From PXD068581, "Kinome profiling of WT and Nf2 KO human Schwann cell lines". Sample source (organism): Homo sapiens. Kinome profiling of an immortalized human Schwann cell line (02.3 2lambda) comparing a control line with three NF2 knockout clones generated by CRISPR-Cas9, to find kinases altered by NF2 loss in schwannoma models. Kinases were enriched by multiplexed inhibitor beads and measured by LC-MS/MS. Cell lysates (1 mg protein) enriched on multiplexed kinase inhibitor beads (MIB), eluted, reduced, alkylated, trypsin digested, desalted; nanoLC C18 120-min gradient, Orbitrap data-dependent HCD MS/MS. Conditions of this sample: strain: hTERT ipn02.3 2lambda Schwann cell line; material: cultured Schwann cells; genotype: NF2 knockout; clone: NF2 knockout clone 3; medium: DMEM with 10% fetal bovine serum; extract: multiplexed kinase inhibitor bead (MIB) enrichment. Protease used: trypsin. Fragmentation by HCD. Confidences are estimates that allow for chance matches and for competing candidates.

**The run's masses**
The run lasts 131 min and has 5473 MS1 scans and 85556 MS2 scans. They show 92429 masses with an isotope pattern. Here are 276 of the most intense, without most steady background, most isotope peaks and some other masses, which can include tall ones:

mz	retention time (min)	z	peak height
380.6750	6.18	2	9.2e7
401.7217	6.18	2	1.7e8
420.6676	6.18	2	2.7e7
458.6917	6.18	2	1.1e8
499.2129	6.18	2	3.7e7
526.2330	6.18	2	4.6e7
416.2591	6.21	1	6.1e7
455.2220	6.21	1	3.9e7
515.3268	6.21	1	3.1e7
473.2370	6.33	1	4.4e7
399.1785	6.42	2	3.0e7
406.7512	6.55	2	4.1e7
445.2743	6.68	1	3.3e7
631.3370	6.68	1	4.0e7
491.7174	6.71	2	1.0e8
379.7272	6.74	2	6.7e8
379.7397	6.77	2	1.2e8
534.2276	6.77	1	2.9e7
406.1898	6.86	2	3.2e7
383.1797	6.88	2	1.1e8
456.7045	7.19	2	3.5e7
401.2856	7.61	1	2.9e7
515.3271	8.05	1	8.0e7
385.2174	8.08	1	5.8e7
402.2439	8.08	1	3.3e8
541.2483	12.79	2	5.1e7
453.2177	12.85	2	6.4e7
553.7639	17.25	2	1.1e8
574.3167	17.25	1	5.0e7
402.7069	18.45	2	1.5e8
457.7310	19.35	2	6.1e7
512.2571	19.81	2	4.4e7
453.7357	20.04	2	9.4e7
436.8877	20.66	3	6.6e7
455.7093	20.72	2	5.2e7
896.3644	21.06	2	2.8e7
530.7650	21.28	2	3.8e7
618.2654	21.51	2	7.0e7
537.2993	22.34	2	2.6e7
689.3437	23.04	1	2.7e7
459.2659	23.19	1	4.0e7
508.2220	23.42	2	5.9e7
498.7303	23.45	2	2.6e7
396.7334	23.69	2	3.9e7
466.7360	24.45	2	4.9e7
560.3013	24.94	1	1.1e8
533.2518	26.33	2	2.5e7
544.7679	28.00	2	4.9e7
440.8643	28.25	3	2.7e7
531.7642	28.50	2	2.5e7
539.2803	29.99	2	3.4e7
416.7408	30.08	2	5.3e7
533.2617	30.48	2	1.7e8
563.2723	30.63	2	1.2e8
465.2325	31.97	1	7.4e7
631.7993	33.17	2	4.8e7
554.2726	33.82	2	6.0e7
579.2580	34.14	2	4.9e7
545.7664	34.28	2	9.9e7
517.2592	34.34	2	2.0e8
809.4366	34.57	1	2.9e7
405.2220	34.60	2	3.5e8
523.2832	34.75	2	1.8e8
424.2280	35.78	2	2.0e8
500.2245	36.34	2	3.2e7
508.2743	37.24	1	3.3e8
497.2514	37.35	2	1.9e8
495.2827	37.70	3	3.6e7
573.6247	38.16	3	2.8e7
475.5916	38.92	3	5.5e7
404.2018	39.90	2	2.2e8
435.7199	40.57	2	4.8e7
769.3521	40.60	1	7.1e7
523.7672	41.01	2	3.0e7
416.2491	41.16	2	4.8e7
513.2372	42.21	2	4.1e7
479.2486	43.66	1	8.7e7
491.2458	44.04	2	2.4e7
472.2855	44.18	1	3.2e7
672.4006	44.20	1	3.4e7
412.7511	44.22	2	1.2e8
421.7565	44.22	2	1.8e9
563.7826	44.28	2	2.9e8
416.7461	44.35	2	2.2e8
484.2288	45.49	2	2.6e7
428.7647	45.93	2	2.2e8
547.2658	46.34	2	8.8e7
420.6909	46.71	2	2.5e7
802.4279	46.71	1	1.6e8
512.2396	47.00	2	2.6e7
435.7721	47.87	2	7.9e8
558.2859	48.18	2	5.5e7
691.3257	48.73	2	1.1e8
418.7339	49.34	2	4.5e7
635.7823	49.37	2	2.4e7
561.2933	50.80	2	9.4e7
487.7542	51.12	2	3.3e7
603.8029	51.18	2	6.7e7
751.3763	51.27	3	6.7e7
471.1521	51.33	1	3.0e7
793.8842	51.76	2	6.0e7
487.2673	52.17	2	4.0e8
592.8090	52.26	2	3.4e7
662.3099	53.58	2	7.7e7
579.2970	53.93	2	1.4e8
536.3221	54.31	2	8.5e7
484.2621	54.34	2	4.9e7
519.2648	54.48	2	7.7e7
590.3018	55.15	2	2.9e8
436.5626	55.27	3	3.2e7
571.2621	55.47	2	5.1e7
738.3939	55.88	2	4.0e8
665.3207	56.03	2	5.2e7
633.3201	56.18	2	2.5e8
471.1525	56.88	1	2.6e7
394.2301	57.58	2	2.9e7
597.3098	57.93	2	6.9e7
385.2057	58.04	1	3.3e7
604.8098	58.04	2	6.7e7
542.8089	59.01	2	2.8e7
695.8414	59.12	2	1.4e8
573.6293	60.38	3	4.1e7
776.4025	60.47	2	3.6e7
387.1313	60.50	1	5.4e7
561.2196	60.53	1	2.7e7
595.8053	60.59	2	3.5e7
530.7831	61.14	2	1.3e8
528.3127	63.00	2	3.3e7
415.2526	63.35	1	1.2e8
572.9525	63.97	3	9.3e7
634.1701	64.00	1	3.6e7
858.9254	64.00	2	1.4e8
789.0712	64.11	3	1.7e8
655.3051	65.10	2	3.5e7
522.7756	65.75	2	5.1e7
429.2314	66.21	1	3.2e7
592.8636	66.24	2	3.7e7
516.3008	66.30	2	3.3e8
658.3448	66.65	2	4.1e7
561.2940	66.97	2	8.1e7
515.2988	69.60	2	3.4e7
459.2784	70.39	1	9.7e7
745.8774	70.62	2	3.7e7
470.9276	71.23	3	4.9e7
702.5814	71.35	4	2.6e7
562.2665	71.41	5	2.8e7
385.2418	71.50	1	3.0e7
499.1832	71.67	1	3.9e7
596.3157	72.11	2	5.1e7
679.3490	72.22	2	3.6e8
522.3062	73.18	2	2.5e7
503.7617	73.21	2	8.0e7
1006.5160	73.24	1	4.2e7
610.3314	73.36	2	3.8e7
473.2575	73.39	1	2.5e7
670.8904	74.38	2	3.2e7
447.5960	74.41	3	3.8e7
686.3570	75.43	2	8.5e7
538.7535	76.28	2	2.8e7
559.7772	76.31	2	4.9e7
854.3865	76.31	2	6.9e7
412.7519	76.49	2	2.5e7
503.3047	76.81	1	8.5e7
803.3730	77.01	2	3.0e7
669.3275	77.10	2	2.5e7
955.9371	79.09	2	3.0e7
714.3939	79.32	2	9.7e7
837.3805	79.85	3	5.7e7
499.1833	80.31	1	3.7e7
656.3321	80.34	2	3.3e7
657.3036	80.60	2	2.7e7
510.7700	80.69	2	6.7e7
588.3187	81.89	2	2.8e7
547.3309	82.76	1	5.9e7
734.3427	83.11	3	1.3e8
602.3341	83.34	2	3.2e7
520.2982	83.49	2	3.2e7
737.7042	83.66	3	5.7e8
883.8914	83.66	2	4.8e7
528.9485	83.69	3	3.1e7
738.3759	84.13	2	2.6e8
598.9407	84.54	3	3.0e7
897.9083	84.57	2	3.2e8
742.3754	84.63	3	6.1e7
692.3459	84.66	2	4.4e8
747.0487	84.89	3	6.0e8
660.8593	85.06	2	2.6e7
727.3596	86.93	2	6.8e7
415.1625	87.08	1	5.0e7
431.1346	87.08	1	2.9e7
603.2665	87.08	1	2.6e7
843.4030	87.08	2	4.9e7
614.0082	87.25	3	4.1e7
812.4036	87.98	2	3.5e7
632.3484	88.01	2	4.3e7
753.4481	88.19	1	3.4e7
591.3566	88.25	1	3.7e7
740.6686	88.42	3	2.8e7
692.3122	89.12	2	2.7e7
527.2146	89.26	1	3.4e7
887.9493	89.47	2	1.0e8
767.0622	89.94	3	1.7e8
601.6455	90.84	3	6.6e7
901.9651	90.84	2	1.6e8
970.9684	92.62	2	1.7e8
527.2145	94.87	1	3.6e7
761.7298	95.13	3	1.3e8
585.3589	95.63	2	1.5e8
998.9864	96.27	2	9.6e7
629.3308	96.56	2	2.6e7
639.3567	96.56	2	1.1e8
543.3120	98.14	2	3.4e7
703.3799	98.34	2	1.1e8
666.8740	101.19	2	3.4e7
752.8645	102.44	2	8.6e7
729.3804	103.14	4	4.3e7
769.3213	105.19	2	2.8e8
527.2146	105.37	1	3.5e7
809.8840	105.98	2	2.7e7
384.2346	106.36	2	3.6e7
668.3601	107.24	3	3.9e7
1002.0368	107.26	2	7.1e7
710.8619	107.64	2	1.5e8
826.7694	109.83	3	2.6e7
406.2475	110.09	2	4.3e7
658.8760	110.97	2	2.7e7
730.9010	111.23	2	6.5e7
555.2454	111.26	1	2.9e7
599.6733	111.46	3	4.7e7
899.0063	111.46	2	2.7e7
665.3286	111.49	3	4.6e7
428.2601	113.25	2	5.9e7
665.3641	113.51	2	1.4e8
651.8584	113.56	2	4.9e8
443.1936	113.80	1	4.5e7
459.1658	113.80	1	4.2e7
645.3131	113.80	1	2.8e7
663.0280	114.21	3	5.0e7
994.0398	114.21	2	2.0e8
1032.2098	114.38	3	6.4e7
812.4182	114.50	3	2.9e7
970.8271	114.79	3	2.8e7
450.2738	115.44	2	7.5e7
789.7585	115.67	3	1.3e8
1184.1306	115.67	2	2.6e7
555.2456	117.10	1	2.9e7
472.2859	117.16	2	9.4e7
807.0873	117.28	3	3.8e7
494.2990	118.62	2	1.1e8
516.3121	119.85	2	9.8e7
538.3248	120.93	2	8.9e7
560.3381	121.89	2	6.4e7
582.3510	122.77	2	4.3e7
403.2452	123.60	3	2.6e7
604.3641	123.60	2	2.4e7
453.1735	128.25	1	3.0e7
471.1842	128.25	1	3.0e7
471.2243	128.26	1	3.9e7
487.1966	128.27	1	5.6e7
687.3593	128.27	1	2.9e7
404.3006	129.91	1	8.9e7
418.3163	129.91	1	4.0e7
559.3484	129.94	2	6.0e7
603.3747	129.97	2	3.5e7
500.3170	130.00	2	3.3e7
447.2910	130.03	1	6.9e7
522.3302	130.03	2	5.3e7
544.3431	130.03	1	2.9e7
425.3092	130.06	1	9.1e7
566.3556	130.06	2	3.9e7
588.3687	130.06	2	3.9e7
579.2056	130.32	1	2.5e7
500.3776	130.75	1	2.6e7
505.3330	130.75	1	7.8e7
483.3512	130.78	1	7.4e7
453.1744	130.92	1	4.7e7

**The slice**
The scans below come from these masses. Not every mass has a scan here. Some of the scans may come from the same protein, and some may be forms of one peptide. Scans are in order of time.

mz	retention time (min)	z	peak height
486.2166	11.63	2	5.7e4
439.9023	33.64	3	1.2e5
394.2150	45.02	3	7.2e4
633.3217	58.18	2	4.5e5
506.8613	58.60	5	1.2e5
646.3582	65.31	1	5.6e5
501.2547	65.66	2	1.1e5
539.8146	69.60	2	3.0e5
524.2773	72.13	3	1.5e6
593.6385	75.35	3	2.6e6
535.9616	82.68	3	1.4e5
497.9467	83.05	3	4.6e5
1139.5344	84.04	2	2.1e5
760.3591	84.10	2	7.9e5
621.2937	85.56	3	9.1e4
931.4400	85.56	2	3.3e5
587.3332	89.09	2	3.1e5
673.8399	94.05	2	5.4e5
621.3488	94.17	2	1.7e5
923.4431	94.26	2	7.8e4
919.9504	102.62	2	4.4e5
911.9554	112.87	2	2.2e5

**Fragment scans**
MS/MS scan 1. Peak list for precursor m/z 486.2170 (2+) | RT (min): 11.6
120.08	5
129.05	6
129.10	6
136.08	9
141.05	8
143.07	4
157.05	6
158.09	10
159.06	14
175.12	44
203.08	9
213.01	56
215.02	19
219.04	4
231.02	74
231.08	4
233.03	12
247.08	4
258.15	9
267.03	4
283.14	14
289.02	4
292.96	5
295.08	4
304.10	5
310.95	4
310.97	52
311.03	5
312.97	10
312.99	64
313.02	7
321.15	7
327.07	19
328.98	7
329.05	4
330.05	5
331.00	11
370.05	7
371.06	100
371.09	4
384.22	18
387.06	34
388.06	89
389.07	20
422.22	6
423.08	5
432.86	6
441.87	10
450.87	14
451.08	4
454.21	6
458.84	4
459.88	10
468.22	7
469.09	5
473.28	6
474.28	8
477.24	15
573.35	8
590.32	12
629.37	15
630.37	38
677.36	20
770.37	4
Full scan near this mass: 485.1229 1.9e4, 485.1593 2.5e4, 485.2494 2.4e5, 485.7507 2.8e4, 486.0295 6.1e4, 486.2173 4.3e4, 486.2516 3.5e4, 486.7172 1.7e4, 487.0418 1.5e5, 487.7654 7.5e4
Interpretation: M(ox)M(ox)SLSQSR
Confidence in the match: 90%
Also possible: none close
Annotation:
175.12	y1
677.36	y6
477.24	y4
590.32	y5
158.09	y1-NH3
295.08	b2
231.08	b2-CH4SO

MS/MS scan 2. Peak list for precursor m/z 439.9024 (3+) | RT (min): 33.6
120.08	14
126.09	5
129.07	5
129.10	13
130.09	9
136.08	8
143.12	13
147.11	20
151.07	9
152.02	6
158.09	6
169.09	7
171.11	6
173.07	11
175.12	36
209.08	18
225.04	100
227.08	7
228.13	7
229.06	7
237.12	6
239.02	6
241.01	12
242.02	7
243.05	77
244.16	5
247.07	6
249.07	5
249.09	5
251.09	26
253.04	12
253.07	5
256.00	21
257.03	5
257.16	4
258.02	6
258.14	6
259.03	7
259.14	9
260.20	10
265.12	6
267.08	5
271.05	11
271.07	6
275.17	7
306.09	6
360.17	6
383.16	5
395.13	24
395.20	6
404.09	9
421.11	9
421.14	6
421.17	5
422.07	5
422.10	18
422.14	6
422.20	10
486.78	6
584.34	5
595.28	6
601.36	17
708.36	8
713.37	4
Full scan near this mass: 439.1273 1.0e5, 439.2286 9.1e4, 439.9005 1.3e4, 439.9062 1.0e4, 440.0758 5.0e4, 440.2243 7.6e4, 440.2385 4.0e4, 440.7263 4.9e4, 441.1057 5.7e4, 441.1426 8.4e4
Interpretation: M(ox)TPPLLHHDLK
Confidence in the match: 65%
Also possible: none close
Annotation:
147.11	y1
129.10	y1-H2O
260.20	y2
130.09	y1-NH3
486.78	y8^2
249.09	b2

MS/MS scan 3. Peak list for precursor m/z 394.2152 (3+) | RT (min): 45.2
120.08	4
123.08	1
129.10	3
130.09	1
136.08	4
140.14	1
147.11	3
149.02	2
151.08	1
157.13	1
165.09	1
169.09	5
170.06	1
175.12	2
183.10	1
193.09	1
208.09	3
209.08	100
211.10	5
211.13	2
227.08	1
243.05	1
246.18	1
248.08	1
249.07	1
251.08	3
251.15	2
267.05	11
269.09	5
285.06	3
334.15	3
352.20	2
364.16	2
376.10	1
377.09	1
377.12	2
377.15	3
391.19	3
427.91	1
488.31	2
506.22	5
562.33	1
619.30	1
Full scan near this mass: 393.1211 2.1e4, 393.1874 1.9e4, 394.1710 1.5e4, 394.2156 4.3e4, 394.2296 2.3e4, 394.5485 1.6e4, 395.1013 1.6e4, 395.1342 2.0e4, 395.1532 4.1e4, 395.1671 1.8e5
Interpretation: IHTPLLDSER
Confidence in the match: 85%
Also possible: none close
Annotation:
506.22	y4
391.19	y3
251.15	b2
175.12	y1
352.20	b3
619.30	y5
562.33	b5

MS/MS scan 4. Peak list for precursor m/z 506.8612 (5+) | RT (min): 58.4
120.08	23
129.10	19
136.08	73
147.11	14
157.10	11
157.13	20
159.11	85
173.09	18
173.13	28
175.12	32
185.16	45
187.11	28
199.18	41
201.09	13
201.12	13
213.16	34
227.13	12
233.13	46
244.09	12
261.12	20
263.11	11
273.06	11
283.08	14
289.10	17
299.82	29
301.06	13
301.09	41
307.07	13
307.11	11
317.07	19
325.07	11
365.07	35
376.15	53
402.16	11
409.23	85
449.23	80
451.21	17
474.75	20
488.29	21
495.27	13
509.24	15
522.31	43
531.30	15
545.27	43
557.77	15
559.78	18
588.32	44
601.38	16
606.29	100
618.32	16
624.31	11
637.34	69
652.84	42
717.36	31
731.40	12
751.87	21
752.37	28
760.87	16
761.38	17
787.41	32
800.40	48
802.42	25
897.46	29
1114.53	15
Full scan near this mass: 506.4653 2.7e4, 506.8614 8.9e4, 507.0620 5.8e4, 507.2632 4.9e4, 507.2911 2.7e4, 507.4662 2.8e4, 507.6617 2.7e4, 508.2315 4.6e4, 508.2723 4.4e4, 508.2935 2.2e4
Interpretation: SVSQGHRPVINEESLPYDIPHR
Confidence in the match: 99%
Also possible: none close
Annotation:
159.11	a2
409.23	y3
449.23	y7^2
136.08	immonium Y
637.34	y5
376.15	internal PYD
800.40	y6
233.13	internal PY-CO
185.16	internal VI-CO
588.32	b11^2
545.27	b15^3
522.31	y4
652.84	b12^2
213.16	internal VI
175.12	y1
717.36	b13^2
897.46	y7
299.82	y7^3
173.13	internal SL-CO
187.11	b2
752.37	b7
751.87	b14-H2O^2
474.75	b9^2
261.12	internal PY
761.38	b14^2 isotope
760.87	b14^2
531.30	b10^2
201.12	internal SL
244.09	internal NE

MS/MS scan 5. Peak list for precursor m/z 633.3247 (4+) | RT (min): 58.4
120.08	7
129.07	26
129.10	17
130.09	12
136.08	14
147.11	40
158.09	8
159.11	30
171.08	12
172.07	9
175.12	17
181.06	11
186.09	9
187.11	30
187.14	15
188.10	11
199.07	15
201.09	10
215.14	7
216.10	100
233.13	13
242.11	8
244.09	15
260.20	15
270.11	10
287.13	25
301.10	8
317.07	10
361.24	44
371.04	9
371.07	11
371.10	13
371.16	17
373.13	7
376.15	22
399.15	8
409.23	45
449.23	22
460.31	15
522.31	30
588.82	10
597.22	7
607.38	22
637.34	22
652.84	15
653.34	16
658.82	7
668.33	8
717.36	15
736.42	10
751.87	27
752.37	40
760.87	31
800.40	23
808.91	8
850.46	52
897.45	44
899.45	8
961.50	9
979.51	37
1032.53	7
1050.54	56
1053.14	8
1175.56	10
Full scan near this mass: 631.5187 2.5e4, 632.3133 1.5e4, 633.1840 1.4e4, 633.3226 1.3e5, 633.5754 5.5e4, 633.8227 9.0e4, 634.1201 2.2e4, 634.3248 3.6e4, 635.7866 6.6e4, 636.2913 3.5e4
Same neutral mass as scan 4, in a different charge state and at about the same time. Recurring here: that scan's b14^2, y1, y3, y4, y5, y6, y7 and y7^2.
Interpretation: SVSQGHRPVINEESLPYDIPHR
Confidence in the match: 99%
Also possible: none close
Annotation:
409.23	y3
897.45	y7
752.37	b7
760.87	b14^2
522.31	y4
187.11	b2
159.11	a2
751.87	b14-H2O^2
800.40	y6
637.34	y5
449.23	y7^2
376.15	internal PYD
175.12	y1
653.34	b12^2 isotope
652.84	b12^2
717.36	b13^2
136.08	immonium Y
158.09	y1-NH3
808.91	b15-NH3^2
373.13	internal NEE

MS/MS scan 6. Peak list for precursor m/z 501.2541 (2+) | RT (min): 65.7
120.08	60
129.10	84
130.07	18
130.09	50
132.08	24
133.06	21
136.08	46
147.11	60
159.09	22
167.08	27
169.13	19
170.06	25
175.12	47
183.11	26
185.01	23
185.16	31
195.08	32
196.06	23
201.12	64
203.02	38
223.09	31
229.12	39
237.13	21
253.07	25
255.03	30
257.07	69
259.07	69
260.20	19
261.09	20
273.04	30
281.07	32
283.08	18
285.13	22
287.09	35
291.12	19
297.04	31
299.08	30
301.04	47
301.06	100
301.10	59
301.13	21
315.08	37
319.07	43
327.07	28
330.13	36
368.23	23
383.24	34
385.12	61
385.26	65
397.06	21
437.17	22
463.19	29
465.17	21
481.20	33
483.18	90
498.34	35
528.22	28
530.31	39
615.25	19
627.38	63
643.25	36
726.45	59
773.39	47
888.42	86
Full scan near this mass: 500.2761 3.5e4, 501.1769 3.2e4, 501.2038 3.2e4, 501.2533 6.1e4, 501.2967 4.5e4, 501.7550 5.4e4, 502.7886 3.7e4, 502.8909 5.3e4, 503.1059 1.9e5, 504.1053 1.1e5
Interpretation: LDNEFHVK
Confidence in the match: 98%
Also possible: none close
Annotation:
888.42	y7
129.10	y1-H2O
201.12	a2
147.11	y1
120.08	immonium F
130.09	y1-NH3
773.39	y6
229.12	b2
530.31	y4
383.24	y3

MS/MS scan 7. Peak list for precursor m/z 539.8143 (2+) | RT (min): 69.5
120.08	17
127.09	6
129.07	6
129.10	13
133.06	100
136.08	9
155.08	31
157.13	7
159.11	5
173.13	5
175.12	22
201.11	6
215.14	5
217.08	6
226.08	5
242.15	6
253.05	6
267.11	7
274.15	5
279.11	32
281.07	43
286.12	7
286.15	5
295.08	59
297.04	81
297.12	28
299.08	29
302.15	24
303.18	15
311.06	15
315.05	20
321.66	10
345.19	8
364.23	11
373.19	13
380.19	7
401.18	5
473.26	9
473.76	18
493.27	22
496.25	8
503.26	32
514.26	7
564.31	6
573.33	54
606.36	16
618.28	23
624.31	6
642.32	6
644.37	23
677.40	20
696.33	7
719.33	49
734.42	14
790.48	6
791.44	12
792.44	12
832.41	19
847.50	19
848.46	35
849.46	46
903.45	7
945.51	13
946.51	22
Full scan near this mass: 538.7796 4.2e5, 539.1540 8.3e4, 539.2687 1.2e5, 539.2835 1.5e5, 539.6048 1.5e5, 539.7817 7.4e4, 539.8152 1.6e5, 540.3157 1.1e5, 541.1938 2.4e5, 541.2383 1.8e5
Interpretation: ILHEIALGVN
Confidence in the match: 99%
Also possible: none close
Annotation:
133.06	y1
493.27	b4
677.40	b6
847.50	b8
606.36	b5
364.23	b3
790.48	b7

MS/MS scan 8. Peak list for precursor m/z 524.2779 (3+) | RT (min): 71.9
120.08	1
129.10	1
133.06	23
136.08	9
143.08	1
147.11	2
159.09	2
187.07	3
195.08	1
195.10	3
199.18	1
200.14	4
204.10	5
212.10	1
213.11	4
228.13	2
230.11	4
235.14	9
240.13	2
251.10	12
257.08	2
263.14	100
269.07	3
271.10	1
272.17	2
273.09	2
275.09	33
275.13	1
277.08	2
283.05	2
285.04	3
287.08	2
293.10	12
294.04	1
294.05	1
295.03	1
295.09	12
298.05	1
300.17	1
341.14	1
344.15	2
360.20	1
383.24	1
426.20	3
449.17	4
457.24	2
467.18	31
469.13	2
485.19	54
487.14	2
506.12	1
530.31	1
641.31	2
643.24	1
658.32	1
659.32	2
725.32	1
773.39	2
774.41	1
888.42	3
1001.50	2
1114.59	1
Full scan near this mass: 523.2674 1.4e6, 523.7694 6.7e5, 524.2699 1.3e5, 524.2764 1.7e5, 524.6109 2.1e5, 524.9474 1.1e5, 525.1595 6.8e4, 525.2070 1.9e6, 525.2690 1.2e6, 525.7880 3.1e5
Relative to scan 6, the neutral mass is about 569.32 Da heavier. The peaks in common include that scan's y1, y3, y4, y6 and y7.
Interpretation: TQNILLDNEFHVK
Confidence in the match: 90%
Also possible: none close
Annotation:
230.11	b2
888.42	y7
344.15	b3
1001.50	y8
147.11	y1
457.24	b4
773.39	y6
530.31	y4
129.10	y1-H2O
212.10	b2-H2O
120.08	immonium F
383.24	y3
1114.59	y9

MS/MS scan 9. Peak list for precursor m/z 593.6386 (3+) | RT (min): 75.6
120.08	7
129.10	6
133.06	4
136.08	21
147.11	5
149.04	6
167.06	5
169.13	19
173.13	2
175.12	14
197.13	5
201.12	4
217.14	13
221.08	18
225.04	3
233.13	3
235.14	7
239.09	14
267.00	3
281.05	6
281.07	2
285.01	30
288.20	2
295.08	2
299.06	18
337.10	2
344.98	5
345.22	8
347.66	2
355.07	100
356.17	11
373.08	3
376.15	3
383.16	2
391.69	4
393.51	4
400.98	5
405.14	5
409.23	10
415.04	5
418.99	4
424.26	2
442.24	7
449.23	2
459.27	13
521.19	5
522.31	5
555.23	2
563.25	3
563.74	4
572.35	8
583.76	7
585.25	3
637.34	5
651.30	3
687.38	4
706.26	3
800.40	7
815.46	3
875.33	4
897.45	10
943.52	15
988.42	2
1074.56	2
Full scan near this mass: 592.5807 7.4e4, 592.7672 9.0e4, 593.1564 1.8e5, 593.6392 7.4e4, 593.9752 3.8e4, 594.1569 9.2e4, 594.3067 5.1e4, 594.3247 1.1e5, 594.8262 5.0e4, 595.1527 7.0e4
Compared with scan 4, this peptide measures about 751.38 Da lighter. Recurring here: that scan's y1, y3, y4, y5, y6, y7 and y7^2.
Interpretation: PVINEESLPYDIPHR
Confidence in the match: 98%
Also possible: none close
Annotation:
136.08	immonium Y
169.13	a2
175.12	y1
897.45	y7
409.23	y3
800.40	y6
522.31	y4
637.34	y5
197.13	b2
449.23	y7^2
424.26	b4

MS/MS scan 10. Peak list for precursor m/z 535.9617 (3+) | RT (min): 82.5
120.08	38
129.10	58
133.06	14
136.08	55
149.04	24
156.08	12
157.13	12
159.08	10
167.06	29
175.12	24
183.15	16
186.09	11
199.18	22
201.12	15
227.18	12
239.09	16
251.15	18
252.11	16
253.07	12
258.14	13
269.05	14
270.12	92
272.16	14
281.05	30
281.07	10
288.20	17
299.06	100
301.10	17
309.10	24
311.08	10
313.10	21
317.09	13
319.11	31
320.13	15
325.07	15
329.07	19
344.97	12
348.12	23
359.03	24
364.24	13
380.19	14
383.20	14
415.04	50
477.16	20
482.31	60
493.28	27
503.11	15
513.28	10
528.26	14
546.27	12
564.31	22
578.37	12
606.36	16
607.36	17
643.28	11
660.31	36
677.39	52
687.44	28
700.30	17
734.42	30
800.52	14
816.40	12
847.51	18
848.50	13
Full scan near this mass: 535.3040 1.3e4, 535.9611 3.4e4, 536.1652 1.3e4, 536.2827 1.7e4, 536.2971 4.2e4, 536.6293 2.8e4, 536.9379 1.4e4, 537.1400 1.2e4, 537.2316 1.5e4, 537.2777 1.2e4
Against scan 7, the neutral mass is about 527.25 Da heavier. Recurring here: that scan's b3, b4, b5, b6, b8 and y1.
Interpretation: ILHEIALGVNYLHN
Confidence in the match: 99%
Also possible: none close
Annotation:
270.12	y2
136.08	immonium Y
677.39	b6
660.31	y5
493.28	b4
199.18	a2
847.51	b8
252.11	y2-H2O
606.36	b5
380.19	y6^2
133.06	y1
383.20	y3
528.26	y4-H2O
364.24	b3
227.18	b2
816.40	y7
578.37	a5
546.27	y4
643.28	y5-NH3

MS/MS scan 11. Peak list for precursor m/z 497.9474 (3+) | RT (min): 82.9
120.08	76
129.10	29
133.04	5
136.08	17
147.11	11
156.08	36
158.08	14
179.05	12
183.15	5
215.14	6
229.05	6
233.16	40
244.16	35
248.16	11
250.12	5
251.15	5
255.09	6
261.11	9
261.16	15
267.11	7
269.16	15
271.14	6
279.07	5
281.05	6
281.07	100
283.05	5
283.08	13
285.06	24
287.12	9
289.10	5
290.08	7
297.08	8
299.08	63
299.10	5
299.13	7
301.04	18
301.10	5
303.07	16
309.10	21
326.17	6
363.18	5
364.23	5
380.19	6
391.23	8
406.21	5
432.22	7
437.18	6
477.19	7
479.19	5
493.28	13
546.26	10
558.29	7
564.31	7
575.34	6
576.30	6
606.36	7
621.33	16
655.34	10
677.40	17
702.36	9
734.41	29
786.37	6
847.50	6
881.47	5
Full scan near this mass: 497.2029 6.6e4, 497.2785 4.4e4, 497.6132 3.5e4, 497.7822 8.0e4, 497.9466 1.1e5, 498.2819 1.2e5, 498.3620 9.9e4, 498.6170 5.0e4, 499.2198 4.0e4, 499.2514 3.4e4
Relative to scan 10, the neutral mass is about 114.04 Da lighter. Shared peaks include scan 10's b3, b4, b5, b6 and b8. Moved by the same mass: scan 10's y2 to 156.08 (y1 here), y3 to 269.16 (y2 here), y4 to 432.22 (y3 here), y5 to 546.26 (y4 here), y7 to 702.36 (y6 here).
Interpretation: ILHEIALGVNYLH
Confidence in the match: 99%
Also possible: none close
Annotation:
156.08	y1
677.40	b6
136.08	immonium Y
269.16	y2
493.28	b4
546.26	y4
702.36	y6
606.36	b5
432.22	y3
847.50	b8
364.23	b3
251.15	y2-H2O

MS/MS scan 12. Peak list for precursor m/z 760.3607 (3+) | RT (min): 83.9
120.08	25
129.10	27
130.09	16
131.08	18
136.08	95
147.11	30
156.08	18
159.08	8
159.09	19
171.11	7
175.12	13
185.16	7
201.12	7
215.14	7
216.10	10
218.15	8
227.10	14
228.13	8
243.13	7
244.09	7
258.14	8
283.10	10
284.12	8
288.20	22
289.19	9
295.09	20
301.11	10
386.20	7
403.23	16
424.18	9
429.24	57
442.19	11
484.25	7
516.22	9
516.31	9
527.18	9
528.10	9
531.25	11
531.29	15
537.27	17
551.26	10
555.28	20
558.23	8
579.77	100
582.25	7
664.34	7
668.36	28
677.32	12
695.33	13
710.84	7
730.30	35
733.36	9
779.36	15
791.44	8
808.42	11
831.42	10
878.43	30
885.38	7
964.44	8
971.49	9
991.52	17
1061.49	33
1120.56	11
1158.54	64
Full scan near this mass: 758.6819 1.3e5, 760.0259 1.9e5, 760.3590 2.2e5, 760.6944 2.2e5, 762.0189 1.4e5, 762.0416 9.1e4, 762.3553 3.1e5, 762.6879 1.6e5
Interpretation: SAPEGGTIIYMPPENYEPGQK at M+1
Confidence in the match: 90%
Also possible: none close
Annotation:
579.77	y10^2
136.08	immonium Y
1158.54	y10
429.24	y4
730.30	internal PPENYE
1061.49	y9
147.11	y1
129.10	y1-H2O
555.28	internal PEGGTI
131.08	a2
130.09	y1-NH3
227.10	internal PE
695.33	b8-H2O
808.42	b9-H2O
442.19	b5
531.25	y9^2
216.10	internal GGT
971.49	b10-H2O
424.18	b5-H2O
159.08	b2
284.12	internal PEG
228.13	a3
964.44	y8
258.14	y2-NH3
582.25	b7-H2O
215.14	internal TI
244.09	internal EN

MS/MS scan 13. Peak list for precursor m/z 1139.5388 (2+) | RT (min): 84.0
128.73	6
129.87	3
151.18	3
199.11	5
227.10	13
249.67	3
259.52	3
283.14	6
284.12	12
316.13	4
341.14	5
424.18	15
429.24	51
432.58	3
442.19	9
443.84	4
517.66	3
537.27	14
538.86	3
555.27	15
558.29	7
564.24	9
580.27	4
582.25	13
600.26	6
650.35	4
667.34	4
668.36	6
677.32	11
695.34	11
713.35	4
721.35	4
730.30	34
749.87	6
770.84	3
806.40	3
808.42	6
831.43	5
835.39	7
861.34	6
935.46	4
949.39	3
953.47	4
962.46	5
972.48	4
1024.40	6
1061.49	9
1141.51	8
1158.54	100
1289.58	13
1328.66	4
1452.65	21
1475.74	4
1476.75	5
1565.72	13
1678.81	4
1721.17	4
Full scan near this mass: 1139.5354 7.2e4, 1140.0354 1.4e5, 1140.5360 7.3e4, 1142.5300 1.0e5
Interpretation: SAPEGGTIIYMPPENYEPGQK
Confidence in the match: 99%
Also possible: none close
Annotation:
1158.54	y10
429.24	y4
730.30	internal PPENYE
1452.65	y12
555.27	internal PEGGTI
424.18	b5-H2O
227.10	internal PE
582.25	b7-H2O
1565.72	y13
1289.58	y11
284.12	internal PEG
695.34	b8-H2O
442.19	b5
1061.49	y9
1141.51	y10-NH3
558.29	y5
835.39	y7
808.42	b9-H2O
283.14	internal PGQ
600.26	b7
341.14	internal PEN
199.11	internal PE-CO
713.35	b8
721.35	y6
1678.81	y14

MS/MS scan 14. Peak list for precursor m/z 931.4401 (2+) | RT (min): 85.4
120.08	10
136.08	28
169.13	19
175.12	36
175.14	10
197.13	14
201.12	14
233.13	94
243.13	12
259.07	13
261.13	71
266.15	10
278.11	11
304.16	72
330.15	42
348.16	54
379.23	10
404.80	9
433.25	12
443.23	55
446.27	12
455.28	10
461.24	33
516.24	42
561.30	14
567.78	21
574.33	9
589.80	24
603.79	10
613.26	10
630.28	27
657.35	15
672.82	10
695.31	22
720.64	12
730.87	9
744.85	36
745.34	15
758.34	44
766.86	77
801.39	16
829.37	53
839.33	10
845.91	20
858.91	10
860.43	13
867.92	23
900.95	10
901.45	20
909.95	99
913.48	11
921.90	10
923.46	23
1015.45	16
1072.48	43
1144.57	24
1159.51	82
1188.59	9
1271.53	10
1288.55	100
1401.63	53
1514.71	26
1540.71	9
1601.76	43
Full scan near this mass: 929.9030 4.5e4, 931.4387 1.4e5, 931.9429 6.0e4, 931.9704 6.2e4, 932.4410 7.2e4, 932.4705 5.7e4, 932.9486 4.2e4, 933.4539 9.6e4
Interpretation: M(ox)ISLIESGWAQNPDER
Confidence in the match: 99%
Also possible: none close
Annotation:
1288.55	y11
233.13	a2
1159.51	y10
304.16	y2
261.13	b2
443.23	b4-H2O
348.16	b3
1401.63	y12
829.37	y7
758.34	y6
1072.48	y9
1601.76	y14
330.15	b3-H2O
516.24	y4
175.12	y1
461.24	b4
630.28	y5
1514.71	y13
1015.45	y8
801.39	y14^2
197.13	b2-CH4SO
201.12	internal IS
433.25	a4
243.13	internal IE
1271.53	y11-NH3
613.26	y5-NH3
574.33	b5
1540.71	b14-H2O

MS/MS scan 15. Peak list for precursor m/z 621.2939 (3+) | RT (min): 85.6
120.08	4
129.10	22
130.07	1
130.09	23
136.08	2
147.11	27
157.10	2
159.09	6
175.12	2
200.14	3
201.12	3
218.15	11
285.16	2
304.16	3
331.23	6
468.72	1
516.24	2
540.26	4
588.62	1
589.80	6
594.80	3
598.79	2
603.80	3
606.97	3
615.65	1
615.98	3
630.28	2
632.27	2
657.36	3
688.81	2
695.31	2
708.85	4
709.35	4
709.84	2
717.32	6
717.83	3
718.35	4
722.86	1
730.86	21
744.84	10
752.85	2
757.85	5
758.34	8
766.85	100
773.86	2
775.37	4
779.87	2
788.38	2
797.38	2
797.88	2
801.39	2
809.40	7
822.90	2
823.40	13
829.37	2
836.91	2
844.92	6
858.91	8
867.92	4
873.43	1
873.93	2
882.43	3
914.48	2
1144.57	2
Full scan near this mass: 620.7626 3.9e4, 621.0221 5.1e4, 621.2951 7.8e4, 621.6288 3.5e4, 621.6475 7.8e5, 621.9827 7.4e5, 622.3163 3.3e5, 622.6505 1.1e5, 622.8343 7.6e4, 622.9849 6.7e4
The same neutral mass as scan 14, in a different charge state and at about the same time. The peaks in common include that scan's y1, y2, y4, y5, y6, y7 and y14^2.
Interpretation: M(ox)ISLIESGWAQNPDER
Confidence in the match: 85%
Also possible: none close
Annotation:
758.34	y6
159.09	immonium W
757.85	y13^2
304.16	y2
829.37	y7
516.24	y4
801.39	y14^2
175.12	y1
630.28	y5

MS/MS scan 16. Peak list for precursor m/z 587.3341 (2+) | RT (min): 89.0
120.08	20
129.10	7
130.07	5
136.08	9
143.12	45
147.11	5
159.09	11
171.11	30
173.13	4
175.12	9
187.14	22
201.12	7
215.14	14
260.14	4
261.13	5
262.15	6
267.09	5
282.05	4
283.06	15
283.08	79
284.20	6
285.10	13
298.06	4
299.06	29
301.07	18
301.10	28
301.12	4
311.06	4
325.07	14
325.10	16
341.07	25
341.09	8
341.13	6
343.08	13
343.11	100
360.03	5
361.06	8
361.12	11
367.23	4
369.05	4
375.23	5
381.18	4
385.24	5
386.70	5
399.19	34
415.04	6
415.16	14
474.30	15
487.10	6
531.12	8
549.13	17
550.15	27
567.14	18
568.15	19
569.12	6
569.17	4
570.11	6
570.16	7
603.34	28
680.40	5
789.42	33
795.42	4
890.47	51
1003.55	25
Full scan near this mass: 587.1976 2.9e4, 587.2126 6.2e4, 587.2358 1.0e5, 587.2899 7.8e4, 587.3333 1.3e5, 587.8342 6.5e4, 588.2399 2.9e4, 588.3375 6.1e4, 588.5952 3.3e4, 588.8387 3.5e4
Interpretation: AVITWEVLSR
Confidence in the match: 99%
Also possible: none close
Annotation:
890.47	y7
143.12	a2
789.42	y6
171.11	b2
603.34	y5
1003.55	y8
474.30	y4
159.09	immonium W
175.12	y1
284.20	b3
262.15	y2
375.23	y3
386.70	y6-NH3^2
385.24	b4
367.23	b4-H2O

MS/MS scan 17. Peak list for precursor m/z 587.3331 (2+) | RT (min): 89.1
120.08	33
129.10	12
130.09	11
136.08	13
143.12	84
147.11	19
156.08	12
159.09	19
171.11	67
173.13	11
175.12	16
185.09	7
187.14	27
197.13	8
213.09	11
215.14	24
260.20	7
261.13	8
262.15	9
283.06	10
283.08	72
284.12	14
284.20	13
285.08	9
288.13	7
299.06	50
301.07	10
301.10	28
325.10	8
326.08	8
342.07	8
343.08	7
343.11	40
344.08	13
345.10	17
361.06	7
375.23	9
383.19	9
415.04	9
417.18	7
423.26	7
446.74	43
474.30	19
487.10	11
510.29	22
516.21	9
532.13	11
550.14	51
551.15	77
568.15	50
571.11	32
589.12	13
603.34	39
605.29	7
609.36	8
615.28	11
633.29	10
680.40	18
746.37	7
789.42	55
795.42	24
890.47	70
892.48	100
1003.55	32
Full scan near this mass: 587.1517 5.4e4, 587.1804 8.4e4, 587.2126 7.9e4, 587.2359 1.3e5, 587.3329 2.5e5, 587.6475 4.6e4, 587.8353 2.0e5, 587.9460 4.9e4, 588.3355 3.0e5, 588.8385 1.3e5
The same precursor as scan 16 and at about the same time. The peaks in common include scan 16's y1, y2, y3, y4, y5, y6, y7 and y8.
Interpretation: AVITWEVLSR
Confidence in the match: 99%
Also possible: none close
Annotation:
143.12	a2
890.47	y7
171.11	b2
789.42	y6
603.34	y5
1003.55	y8
159.09	immonium W
474.30	y4
175.12	y1
284.20	b3
262.15	y2
375.23	y3
417.18	internal TWE

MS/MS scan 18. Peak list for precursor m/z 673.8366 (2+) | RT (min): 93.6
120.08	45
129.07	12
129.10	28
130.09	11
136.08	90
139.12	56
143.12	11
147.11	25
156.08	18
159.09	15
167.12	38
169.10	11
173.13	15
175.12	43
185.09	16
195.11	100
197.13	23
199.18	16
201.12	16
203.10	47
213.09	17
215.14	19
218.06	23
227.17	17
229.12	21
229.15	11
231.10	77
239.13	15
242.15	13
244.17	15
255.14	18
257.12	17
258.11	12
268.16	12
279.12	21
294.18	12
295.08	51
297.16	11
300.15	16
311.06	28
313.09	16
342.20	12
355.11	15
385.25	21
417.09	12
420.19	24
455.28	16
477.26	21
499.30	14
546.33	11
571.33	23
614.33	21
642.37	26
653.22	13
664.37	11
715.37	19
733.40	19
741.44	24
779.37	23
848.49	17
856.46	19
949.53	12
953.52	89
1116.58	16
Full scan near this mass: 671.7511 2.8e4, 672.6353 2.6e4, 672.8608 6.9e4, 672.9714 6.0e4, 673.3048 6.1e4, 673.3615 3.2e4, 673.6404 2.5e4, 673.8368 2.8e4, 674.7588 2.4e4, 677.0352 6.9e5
Interpretation: TEYPDVAWPLR
Confidence in the match: 99%
Also possible: none close
Annotation:
136.08	immonium Y
953.52	y8
231.10	b2
203.10	a2
175.12	y1
642.37	y5
741.44	y6
571.33	y4
385.25	y3
477.26	y8^2
856.46	y7
213.09	b2-H2O
1116.58	y9
159.09	immonium W

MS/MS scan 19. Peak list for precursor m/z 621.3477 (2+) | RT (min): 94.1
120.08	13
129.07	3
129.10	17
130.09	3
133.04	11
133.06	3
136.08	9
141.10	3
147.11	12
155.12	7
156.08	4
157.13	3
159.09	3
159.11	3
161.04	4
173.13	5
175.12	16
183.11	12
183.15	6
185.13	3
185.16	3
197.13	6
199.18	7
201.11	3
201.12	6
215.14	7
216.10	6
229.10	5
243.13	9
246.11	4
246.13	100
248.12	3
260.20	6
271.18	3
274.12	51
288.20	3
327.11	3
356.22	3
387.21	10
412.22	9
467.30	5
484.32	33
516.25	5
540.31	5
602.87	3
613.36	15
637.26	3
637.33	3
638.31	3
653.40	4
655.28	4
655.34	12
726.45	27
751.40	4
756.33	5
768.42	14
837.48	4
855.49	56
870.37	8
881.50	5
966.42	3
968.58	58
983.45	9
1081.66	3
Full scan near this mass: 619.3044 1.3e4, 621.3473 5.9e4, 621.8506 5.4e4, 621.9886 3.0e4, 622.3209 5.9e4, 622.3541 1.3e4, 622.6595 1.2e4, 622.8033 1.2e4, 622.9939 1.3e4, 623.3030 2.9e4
Interpretation: C(cam)LIELEPVLR
Confidence in the match: 99%
Also possible: none close
Annotation:
246.13	a2
968.58	y8
855.49	y7
274.12	b2
484.32	y4
726.45	y6
175.12	y1
613.36	y5
133.04	a1
387.21	b3
243.13	internal IE
215.14	internal IE-CO
197.13	internal PV
467.30	y4-NH3
516.25	b4
837.48	y7-H2O
271.18	y2-NH3
356.22	internal LIE
1081.66	y9
288.20	y2

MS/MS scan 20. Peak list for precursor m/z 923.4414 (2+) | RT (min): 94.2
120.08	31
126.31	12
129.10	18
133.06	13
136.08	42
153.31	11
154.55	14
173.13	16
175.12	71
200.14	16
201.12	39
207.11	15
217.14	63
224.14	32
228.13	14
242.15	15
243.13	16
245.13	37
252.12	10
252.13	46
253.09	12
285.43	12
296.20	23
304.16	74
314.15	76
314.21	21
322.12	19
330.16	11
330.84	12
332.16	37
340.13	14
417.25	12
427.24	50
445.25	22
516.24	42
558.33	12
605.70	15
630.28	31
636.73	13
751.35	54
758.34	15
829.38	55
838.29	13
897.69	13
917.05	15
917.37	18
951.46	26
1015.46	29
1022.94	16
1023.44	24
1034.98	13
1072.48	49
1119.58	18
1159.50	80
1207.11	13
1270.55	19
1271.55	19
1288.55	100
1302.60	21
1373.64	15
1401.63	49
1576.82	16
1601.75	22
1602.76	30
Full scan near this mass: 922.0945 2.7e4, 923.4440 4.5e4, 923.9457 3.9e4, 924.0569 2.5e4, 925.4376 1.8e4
Against scan 15, this peptide measures about 15.99 Da lighter. The peaks in common include scan 15's y1, y2, y4, y5, y6 and y7.
Interpretation: MISLIESGWAQNPDER
Confidence in the match: 99%
Also possible: none close
Annotation:
1288.55	y11
1159.50	y10
314.15	b3-H2O
304.16	y2
175.12	y1
217.14	a2
829.38	y7
427.24	b4-H2O
1072.48	y9
1401.63	y12
516.24	y4
201.12	internal IS
245.13	b2
332.16	b3
630.28	y5
1602.76	y14 isotope
1015.46	y8
296.20	internal ISL-H2O
445.25	b4
1601.75	y14
314.21	internal ISL
1271.55	y11-H2O isotope
1270.55	y11-H2O
173.13	internal IS-CO
243.13	internal IE
758.34	y6
417.25	a4
558.33	b5

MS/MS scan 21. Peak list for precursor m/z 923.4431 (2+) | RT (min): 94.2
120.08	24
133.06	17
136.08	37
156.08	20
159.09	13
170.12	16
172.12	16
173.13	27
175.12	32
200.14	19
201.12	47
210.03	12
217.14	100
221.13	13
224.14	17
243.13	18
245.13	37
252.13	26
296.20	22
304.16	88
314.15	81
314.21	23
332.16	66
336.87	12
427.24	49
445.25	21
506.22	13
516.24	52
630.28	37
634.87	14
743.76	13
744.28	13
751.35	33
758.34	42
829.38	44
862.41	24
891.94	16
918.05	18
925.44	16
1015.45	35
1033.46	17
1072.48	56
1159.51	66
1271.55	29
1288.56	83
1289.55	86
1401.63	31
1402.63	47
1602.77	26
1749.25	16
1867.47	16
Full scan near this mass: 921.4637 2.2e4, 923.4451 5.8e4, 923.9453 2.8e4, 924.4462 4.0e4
Same precursor as scan 20 and at about the same time. The peaks in common include that scan's y5, y6, y7, y8, y9, y10, y11 and y12.
Interpretation: MISLIESGWAQNPDER
Confidence in the match: 99%
Also possible: none close
Annotation:
217.14	a2
304.16	y2
1289.55	y11 isotope
1288.56	y11
314.15	b3-H2O
332.16	b3
1159.51	y10
1072.48	y9
516.24	y4
427.24	b4-H2O
201.12	internal IS
1402.63	y12 isotope
829.38	y7
758.34	y6
630.28	y5
245.13	b2
1015.45	y8
175.12	y1
1401.63	y12
173.13	internal IS-CO
314.21	internal ISL
296.20	internal ISL-H2O
445.25	b4
243.13	internal IE
159.09	immonium W

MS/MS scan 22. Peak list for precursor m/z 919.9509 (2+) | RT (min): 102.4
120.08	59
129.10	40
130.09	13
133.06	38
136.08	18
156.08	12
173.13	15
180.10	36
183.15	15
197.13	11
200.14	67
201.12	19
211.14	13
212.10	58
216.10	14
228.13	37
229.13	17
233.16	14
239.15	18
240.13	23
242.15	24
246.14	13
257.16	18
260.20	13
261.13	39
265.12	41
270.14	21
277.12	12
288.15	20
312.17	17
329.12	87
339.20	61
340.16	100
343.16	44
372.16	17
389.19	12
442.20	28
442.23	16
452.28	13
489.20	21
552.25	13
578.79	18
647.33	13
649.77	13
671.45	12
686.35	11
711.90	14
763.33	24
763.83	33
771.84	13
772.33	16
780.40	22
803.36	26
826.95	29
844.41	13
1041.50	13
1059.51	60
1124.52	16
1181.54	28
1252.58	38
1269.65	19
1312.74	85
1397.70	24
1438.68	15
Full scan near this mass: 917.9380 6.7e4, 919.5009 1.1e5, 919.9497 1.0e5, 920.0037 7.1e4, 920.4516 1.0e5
Interpretation: KQPFEDVTNPLQIM(ox)Y
Confidence in the match: 99%
Also possible: none close
Annotation:
329.12	y2
339.20	internal PLQ
1059.51	b9
120.08	immonium F
265.12	y2-CH4SO
442.20	y3
1397.70	b12
240.13	b2-NH3
780.40	y6
489.20	internal PFED
1269.65	b11
578.79	b10^2
257.16	b2
136.08	immonium Y
239.15	b2-H2O
452.28	internal PLQI
844.41	b7
1041.50	b9-H2O
552.25	y4-H2O
389.19	internal QIM(ox)

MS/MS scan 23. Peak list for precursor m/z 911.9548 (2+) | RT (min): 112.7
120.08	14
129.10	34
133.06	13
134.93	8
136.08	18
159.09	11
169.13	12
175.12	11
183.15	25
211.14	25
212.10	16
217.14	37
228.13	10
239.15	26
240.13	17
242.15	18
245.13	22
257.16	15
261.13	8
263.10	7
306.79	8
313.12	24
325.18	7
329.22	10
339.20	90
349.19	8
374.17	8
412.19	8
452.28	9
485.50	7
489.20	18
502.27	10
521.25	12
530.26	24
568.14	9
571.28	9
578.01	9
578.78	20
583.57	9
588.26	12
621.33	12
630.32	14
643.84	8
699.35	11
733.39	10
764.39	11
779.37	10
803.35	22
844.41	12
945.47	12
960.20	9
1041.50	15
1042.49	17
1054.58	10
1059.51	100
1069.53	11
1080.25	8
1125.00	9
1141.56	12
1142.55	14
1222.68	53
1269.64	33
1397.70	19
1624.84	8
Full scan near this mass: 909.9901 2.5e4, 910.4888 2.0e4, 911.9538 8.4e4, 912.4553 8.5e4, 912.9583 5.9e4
Relative to scan 22, the neutral mass is about 15.99 Da lighter. Shared peaks include that scan's b2, b7, b9, b10^2, b11 and b12. Shifted by that mass: that scan's y2 to 313.12.
Interpretation: KQPFEDVTNPLQIMY
Confidence in the match: 99%
Also possible: none close
Annotation:
1059.51	b9
339.20	internal PLQ
1269.64	b11
239.15	b2-H2O
313.12	y2
530.26	b9^2
578.78	b10^2
1397.70	b12
136.08	immonium Y
489.20	internal PFED
1042.49	b9-NH3
240.13	b2-NH3
257.16	b2
1041.50	b9-H2O
120.08	immonium F
630.32	b5
844.41	b7
588.26	internal PFEDV
945.47	b8
521.25	b9-H2O^2
699.35	b12^2
452.28	internal PLQI
374.17	internal PFE
325.18	internal NPL

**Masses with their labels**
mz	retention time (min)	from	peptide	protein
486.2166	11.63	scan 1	M(ox)M(ox)SLSQSR	RIPK2
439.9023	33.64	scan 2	M(ox)TPPLLHHDLK (uncertain)	RIPK2, if the peptide is right
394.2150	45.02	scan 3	IHTPLLDSER	RIPK2
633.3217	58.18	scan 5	SVSQGHRPVINEESLPYDIPHR	RIPK2
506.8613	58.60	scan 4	SVSQGHRPVINEESLPYDIPHR	RIPK2
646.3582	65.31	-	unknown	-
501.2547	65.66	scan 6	LDNEFHVK	RIPK2
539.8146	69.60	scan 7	ILHEIALGVN	RIPK2
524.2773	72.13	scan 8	TQNILLDNEFHVK	RIPK2
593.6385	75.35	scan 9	PVINEESLPYDIPHR	RIPK2
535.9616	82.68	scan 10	ILHEIALGVNYLHN	RIPK2
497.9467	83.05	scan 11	ILHEIALGVNYLH	RIPK2
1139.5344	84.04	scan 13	SAPEGGTIIYMPPENYEPGQK	RIPK2
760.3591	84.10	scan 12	SAPEGGTIIYMPPENYEPGQK at M+1	RIPK2
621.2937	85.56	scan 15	M(ox)ISLIESGWAQNPDER	RIPK2
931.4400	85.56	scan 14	M(ox)ISLIESGWAQNPDER	RIPK2
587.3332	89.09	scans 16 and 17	AVITWEVLSR	RIPK2
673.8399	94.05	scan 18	TEYPDVAWPLR	RIPK2
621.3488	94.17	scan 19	C(cam)LIELEPVLR	RIPK2
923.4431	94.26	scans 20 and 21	MISLIESGWAQNPDER	RIPK2
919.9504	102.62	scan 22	KQPFEDVTNPLQIM(ox)Y	RIPK2
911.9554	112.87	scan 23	KQPFEDVTNPLQIMY	RIPK2

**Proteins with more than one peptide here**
- Scans 1, 3, 4, 5, 6, 7, 8, 9, 10, 11, 12, 13, 14, 15, 16, 17, 18, 19, 20, 21, 22 and 23: 15 peptides of Receptor-interacting serine/threonine-protein kinase 2 (RIPK2, O43353). These scans cover residues 51-60, 111-121, 124-137, 149-161, 172-179, 183-203, 216-262, 265-280 and 286-295 of its 540 residues. Scan 2 may belong here too.